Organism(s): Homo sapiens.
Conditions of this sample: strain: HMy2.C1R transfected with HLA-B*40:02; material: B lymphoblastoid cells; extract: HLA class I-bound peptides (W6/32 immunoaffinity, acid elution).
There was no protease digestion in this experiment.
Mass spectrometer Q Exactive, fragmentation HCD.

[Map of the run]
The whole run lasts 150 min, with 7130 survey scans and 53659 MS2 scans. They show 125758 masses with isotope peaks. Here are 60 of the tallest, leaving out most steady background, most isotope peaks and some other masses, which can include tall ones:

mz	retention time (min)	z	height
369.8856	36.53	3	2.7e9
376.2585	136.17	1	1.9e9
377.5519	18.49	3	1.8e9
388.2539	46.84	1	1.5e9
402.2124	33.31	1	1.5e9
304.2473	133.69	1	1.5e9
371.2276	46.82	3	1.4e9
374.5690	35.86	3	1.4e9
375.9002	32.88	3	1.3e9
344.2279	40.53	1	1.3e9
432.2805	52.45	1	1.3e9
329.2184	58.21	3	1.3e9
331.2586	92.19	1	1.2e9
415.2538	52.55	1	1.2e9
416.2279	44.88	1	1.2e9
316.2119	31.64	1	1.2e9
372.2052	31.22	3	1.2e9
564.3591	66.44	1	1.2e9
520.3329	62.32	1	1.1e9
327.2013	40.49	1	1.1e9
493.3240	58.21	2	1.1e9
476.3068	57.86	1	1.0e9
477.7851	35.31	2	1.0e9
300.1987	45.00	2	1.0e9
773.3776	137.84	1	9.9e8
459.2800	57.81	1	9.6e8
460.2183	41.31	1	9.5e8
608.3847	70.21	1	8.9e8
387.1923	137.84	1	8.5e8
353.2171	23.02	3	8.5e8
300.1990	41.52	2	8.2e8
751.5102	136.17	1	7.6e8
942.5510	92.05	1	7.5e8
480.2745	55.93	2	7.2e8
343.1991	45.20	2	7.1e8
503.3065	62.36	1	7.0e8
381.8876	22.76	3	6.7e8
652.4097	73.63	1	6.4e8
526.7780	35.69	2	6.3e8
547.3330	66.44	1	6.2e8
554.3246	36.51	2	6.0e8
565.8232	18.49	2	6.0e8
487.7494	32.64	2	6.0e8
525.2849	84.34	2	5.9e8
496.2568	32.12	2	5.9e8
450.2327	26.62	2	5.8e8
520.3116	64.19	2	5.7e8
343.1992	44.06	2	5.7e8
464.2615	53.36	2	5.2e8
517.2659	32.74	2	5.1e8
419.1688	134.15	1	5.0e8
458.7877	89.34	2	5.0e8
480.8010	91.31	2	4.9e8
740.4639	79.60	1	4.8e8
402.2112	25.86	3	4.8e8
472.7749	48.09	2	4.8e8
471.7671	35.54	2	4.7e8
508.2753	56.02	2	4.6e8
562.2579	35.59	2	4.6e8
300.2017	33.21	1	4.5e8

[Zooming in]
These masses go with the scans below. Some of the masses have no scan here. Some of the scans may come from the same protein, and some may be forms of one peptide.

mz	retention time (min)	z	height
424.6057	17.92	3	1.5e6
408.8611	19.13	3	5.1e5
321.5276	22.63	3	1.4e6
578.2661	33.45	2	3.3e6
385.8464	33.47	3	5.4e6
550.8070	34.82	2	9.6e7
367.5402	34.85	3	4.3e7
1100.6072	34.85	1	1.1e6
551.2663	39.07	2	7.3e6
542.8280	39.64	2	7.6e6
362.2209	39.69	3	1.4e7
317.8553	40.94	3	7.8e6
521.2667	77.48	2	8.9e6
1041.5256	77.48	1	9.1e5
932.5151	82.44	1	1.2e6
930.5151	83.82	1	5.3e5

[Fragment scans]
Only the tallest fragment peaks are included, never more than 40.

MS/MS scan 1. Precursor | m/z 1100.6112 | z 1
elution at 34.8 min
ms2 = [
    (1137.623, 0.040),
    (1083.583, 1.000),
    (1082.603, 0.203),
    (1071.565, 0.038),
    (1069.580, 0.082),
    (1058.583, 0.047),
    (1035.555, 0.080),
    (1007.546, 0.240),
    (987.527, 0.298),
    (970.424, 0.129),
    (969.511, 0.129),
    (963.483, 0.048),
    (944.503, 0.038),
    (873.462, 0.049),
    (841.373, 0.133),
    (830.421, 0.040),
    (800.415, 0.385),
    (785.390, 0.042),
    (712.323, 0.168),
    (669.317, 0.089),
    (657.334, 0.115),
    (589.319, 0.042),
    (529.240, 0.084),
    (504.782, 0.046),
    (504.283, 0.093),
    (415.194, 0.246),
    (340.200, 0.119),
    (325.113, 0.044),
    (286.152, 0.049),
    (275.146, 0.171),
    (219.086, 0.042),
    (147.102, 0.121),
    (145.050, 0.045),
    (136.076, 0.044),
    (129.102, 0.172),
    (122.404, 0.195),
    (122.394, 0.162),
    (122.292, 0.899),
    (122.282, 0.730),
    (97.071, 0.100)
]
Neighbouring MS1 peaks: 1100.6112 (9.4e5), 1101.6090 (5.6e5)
Putative peptide: REENKQIAL (firm)
Interpreted peaks: 286.15: b2; 415.19: b3; 529.24: b4; 657.33: b5; 785.39: b6; 944.50: y8; 969.51: b8; 1082.60: p-H2O; 1083.58: p-NH3

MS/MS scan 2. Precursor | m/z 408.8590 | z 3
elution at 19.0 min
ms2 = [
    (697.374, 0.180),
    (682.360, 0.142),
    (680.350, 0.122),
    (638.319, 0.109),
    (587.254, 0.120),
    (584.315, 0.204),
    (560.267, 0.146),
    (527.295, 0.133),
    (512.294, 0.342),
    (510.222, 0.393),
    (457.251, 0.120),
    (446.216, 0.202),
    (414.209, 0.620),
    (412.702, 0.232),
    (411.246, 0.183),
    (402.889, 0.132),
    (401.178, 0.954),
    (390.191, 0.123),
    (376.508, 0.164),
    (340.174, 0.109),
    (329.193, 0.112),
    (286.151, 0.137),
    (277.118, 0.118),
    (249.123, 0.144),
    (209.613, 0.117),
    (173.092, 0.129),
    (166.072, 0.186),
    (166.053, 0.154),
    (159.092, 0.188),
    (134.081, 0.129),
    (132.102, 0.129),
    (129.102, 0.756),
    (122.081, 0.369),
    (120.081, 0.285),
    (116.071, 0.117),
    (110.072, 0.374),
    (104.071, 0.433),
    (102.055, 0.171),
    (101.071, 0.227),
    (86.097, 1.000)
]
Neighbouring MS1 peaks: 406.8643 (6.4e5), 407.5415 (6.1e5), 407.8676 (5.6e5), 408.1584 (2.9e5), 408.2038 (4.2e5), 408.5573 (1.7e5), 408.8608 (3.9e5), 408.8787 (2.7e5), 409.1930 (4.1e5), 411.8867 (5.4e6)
Putative peptide: REDWKSKEM(+15.99) (good)
Interpreted peaks: 102.06: E immonium; 159.09: W immonium; 166.05: y1; 286.15: b2; 401.18: b3; 412.70: y6²⁺; 510.22: y4; 587.25: b4; 638.32: y5

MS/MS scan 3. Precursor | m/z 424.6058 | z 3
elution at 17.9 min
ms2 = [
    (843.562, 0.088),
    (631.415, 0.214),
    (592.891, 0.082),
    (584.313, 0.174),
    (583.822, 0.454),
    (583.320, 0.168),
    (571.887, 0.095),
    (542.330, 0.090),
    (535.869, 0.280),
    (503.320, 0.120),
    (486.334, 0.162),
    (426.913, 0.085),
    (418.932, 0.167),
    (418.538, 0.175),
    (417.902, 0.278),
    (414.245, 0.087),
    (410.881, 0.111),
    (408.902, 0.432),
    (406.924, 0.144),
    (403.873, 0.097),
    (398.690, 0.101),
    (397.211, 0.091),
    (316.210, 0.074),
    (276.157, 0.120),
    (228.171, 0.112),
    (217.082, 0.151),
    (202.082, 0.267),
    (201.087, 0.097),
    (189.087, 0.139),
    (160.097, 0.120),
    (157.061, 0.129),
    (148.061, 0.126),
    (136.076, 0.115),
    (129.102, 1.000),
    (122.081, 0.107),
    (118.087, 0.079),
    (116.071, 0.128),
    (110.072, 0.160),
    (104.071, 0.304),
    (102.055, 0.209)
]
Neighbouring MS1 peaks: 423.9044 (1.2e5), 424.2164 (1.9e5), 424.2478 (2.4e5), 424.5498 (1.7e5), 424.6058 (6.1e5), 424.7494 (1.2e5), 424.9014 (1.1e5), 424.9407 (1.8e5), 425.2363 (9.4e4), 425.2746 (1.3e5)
Putative peptide: no peptide assigned

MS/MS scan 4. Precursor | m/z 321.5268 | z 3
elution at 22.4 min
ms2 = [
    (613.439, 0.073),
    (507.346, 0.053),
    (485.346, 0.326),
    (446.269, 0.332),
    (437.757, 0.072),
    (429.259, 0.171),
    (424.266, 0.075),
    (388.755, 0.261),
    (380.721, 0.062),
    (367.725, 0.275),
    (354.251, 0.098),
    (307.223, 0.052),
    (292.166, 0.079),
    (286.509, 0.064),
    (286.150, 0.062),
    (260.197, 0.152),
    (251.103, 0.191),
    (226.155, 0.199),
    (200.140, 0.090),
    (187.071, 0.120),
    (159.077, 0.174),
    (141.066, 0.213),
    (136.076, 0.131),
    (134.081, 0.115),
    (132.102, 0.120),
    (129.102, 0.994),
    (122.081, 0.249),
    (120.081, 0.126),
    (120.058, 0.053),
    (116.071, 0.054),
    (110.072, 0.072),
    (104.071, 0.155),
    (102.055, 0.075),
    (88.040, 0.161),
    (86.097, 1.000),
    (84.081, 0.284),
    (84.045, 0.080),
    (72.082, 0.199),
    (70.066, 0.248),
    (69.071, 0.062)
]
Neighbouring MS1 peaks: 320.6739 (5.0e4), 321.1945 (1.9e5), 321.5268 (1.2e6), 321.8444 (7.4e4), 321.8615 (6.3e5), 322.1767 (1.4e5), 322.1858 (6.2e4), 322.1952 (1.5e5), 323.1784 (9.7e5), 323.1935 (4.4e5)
Putative peptide: ADYKPKKI (firm)
Interpreted peaks: 70.07: P immonium; 84.08: K-NH3 immonium; 86.10: L/I immonium; 88.04: D immonium; 132.10: y1; 136.08: Y immonium; 159.08: a2; 187.07: b2; 226.16: int KP; 260.20: y2; 292.17: int YK; 307.22: y5²⁺; 354.25: int KPK; 388.76: y6²⁺; 437.76: y7-NH3²⁺; 446.27: y7²⁺; 485.35: y4; 613.44: y5

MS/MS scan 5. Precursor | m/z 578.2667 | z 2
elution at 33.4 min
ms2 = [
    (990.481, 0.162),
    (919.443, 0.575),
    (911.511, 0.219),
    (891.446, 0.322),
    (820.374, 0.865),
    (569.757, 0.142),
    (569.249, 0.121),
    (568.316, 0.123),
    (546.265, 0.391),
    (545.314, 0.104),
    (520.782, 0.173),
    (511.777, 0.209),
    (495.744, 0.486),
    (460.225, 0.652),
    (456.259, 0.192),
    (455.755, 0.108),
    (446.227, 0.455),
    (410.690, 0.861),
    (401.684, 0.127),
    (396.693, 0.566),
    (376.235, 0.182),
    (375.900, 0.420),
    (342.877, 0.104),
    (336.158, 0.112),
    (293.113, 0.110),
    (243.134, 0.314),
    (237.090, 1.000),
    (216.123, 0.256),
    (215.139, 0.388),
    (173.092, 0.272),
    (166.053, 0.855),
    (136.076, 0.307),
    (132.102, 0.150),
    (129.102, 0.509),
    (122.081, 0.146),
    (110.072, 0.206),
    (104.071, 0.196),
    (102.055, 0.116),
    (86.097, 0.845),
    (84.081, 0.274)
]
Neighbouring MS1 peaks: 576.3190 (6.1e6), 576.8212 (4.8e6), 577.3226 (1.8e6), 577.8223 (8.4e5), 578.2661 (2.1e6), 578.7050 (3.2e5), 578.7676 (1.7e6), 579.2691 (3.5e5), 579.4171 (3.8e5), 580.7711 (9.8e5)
Putative peptide: YERFSHVAM(+15.99) (firm)
Interpreted peaks: 102.06: E immonium; 110.07: H immonium; 136.08: Y immonium; 166.05: y1; 173.09: y2-CH4SO; 237.09: y2; 293.11: b2; 336.16: y3; 401.68: b6-H2O²⁺; 410.69: b6²⁺; 460.23: b7²⁺; 495.74: b8²⁺; 546.27: p-CH4SO²⁺; 569.76: p-NH3²⁺; 820.37: b6; 891.45: a7; 919.44: b7; 990.48: b8

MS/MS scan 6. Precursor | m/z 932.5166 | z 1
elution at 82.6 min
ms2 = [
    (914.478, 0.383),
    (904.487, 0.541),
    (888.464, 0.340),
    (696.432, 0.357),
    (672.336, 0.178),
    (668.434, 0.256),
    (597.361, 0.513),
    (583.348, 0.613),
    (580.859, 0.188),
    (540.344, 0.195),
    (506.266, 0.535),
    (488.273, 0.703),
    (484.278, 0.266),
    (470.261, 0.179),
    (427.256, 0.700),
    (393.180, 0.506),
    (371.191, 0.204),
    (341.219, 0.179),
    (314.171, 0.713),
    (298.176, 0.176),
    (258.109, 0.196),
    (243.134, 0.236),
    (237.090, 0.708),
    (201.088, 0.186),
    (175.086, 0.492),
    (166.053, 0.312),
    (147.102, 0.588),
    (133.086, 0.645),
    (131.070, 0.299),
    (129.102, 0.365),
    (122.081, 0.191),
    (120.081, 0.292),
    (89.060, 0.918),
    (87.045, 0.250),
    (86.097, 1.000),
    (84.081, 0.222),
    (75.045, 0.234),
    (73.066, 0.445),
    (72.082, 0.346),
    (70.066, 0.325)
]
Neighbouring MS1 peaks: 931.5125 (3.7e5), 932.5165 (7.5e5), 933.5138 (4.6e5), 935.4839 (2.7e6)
Putative peptide: AELLLGVAM(+15.99) (firm)
Interpreted peaks: 72.08: V immonium; 86.10: L/I immonium; 166.05: y1; 201.09: b2; 237.09: y2; 314.17: b3; 341.22: int LGVA; 393.18: y4; 427.26: b4; 506.27: y5; 540.34: b5; 597.36: b6; 668.43: a7; 696.43: b7

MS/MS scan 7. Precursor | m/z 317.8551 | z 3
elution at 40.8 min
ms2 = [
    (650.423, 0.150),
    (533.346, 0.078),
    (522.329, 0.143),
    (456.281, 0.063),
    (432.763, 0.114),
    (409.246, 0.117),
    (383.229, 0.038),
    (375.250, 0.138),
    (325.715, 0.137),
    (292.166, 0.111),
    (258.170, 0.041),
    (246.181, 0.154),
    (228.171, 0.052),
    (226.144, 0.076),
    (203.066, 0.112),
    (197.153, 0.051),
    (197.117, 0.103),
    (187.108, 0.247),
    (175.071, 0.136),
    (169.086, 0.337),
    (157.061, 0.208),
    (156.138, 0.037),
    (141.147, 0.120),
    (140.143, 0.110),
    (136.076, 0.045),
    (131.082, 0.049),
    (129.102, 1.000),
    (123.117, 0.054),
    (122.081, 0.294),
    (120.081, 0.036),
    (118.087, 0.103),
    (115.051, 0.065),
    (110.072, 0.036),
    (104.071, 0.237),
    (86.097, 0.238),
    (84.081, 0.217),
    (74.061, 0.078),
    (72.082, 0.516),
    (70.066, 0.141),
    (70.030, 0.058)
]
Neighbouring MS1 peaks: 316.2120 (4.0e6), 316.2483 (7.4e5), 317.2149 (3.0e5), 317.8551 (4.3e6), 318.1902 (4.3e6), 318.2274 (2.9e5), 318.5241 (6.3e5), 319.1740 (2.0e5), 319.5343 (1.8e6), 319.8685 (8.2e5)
Putative peptide: SDVKIYKV (firm)
Interpreted peaks: 72.08: V immonium; 84.08: K-NH3 immonium; 86.10: L/I immonium; 118.09: y1; 136.08: Y immonium; 175.07: a2; 203.07: b2; 228.17: y2-H2O; 246.18: y2; 325.72: y5²⁺; 375.25: y6²⁺; 409.25: y3; 432.76: y7²⁺; 456.28: int DVKI; 522.33: y4; 533.35: int KIYK; 650.42: y5

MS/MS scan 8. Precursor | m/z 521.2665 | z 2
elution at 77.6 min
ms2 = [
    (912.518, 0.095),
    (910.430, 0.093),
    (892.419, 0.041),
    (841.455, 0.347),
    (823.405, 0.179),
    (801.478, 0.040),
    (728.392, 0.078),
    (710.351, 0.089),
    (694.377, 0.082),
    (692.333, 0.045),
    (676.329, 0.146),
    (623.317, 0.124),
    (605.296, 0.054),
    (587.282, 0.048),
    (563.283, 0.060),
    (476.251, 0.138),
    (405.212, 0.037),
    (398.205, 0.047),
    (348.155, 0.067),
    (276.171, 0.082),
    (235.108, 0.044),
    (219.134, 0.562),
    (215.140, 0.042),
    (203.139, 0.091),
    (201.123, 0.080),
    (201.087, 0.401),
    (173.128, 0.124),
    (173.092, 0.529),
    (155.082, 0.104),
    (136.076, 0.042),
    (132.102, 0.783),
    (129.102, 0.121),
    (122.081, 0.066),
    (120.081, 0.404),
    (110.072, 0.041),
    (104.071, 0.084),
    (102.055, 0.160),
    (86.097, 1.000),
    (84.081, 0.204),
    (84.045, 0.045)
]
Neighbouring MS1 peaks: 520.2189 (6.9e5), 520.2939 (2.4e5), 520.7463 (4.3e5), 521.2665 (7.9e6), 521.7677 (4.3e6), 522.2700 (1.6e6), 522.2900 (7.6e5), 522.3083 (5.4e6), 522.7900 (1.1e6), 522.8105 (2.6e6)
Putative peptide: AEFKEAFSL (firm)
Interpreted peaks: 84.05: E-H2O immonium; 84.08: K-NH3 immonium; 86.10: L/I immonium; 102.06: E immonium; 120.08: F immonium; 132.10: y1; 173.09: a2; 201.09: b2; 201.12: y2-H2O; 219.13: y2; 235.11: int FS; 276.17: int FK; 348.16: b3; 405.21: int EFK; 476.25: b4; 587.28: b5-H2O; 605.30: b5; 676.33: b6; 694.38: y6; 823.41: b7; 892.42: b8-H2O; 910.43: b8

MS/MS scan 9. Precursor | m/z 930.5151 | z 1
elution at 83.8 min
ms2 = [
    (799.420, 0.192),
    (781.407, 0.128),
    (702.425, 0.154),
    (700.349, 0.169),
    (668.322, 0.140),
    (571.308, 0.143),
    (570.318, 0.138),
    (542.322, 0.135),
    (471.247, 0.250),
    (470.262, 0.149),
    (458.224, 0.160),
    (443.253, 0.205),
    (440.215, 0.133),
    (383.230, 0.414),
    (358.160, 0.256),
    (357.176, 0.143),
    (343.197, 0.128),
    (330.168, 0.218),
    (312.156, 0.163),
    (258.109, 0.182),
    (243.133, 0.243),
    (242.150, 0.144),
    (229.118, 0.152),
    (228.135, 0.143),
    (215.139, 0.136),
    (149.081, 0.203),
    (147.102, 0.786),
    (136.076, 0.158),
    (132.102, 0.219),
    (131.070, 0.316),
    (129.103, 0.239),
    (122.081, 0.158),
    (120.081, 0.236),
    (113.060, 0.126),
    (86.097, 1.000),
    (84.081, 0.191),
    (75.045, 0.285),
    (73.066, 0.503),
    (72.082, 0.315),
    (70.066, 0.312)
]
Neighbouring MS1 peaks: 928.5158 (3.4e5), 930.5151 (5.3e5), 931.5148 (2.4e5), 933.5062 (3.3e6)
Putative peptide: LESIQEVL (good)
Interpreted peaks: 72.08: V immonium; 86.10: L/I immonium; 132.10: y1; 215.14: a2; 243.13: b2; 330.17: b3; 357.18: int QEV; 443.25: b4; 458.22: int ESIQ; 470.26: y4-H2O; 471.25: y4-NH3; 571.31: b5; 700.35: b6; 781.41: b7-H2O; 799.42: b7

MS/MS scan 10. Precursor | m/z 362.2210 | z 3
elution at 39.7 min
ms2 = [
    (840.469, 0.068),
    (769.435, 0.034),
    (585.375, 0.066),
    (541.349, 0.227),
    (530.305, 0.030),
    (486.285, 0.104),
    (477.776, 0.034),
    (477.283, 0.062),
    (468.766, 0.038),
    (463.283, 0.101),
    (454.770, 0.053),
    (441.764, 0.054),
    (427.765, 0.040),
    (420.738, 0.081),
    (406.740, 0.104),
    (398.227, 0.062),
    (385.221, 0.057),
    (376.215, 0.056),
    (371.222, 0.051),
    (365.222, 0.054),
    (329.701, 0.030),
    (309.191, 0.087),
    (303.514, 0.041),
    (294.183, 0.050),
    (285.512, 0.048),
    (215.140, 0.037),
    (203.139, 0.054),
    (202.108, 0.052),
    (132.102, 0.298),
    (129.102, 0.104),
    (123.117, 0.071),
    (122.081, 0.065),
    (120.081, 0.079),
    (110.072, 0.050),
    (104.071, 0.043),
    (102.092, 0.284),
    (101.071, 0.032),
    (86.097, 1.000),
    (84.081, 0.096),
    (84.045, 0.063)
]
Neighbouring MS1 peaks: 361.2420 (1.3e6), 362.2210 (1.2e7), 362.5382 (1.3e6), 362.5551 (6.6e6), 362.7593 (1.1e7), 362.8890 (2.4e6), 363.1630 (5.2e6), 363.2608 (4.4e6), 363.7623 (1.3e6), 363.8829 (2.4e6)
Putative peptide: IERNKQLAL (firm)
Interpreted peaks: 84.05: E-H2O immonium; 84.08: K-NH3 immonium; 86.10: L/I immonium; 101.07: Q immonium; 132.10: y1; 203.14: y2; 215.14: a2; 376.22: b6-H2O²⁺; 385.22: b6²⁺; 441.76: b7²⁺; 468.77: b8-NH3²⁺; 477.28: b8²⁺; 477.78: y8-NH3²⁺; 486.29: y8²⁺; 769.44: b6

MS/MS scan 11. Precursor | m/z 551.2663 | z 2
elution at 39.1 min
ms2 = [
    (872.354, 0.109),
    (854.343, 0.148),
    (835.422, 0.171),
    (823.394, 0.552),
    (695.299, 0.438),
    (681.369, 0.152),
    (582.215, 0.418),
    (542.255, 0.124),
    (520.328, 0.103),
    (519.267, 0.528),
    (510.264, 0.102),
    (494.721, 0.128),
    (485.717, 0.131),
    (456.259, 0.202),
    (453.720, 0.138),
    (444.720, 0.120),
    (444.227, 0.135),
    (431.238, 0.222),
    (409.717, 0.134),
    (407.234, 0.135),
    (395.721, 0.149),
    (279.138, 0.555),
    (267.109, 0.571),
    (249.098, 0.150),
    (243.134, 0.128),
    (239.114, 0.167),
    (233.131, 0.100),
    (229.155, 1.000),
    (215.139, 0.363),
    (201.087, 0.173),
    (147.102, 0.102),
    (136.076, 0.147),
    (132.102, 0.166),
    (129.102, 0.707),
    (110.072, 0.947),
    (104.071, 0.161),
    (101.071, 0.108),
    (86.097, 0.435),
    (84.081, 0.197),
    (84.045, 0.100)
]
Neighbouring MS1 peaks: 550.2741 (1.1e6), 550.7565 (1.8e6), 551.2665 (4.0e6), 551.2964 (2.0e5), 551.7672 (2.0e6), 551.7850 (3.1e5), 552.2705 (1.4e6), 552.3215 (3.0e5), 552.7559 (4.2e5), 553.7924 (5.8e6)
Putative peptide: HEAEDLKM(+15.99)L (firm)
Interpreted peaks: 84.05: E-H2O immonium; 84.08: K-NH3 immonium; 86.10: L/I immonium; 110.07: H immonium; 132.10: y1; 201.09: int EA; 215.14: y2-CH4SO; 239.11: a2; 249.10: b2-H2O; 267.11: b2; 279.14: y2; 407.23: y3; 485.72: b8²⁺; 519.27: p-CH4SO²⁺; 542.26: p-H2O²⁺; 582.22: b5; 695.30: b6; 823.39: b7; 835.42: y7

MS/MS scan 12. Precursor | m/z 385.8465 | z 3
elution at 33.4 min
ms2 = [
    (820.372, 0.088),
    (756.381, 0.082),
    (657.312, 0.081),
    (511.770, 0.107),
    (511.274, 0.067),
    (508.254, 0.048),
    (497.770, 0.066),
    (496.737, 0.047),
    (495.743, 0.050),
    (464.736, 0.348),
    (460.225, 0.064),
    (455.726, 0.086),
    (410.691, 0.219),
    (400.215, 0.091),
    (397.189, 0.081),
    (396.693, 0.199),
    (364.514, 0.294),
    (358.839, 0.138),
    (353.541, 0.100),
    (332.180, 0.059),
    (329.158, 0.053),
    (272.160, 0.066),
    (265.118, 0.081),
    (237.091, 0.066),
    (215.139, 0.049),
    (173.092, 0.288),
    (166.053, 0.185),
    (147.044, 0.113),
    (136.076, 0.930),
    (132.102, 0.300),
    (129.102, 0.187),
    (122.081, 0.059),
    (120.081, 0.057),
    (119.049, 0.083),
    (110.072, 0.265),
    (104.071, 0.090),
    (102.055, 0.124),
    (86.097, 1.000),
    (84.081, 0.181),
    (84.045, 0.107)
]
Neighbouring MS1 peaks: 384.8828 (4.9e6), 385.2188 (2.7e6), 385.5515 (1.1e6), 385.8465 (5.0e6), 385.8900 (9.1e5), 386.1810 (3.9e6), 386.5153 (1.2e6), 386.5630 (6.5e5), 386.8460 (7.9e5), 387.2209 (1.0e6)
The same neutral mass as scan 5, at another charge and at about the same time. Shared peaks include that scan's b6, b6²⁺, b7²⁺, b8²⁺, y1 and y2.
Putative peptide: YERFSHVAM(+15.99) (firm)
Interpreted peaks: 84.05: E-H2O immonium; 102.06: E immonium; 110.07: H immonium; 120.08: F immonium; 136.08: Y immonium; 166.05: y1; 173.09: y2-CH4SO; 237.09: y2; 265.12: a2; 272.16: y3-CH4SO; 364.51: p-CH4SO³⁺; 410.69: b6²⁺; 460.23: b7²⁺; 464.74: y8-CH4SO²⁺; 495.74: b8²⁺; 496.74: y8²⁺; 820.37: b6

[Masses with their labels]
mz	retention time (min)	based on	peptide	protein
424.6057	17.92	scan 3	not assigned	-
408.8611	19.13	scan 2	REDWKSKEM(+15.99)	TOP1
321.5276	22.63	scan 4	ADYKPKKI	TOP1
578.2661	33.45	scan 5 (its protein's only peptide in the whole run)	YERFSHVAM(+15.99)	CNOT9 (rests on one peptide)
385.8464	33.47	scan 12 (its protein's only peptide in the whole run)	YERFSHVAM(+15.99)	CNOT9 (rests on one peptide)
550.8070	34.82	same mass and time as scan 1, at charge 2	REENKQIAL	TOP1
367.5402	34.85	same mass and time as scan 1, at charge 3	REENKQIAL	TOP1
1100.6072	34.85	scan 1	REENKQIAL	TOP1
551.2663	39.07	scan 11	HEAEDLKM(+15.99)L	TIPIN
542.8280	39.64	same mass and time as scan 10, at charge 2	IERNKQLAL	TIPIN
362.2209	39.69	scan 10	IERNKQLAL	TIPIN
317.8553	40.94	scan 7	SDVKIYKV	CLP1
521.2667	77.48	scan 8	AEFKEAFSL	CALM1
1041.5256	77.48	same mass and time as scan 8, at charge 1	AEFKEAFSL	CALM1
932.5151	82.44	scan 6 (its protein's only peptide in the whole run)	AELLLGVAM(+15.99)	SGSM3 (rests on one peptide)
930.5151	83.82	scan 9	LESIQEVL	-

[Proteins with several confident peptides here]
- Scans 1, 2 and 4: 3 peptides of DNA topoisomerase 1 (TOP1, P11387). These scans cover residues 145-152, 462-470 and 708-716 of its 765 residues.
- Scans 10 and 11: 2 peptides of TIMELESS-interacting protein (TIPIN, Q9BVW5). These scans cover residues 95-103 and 203-211 of its 301 residues.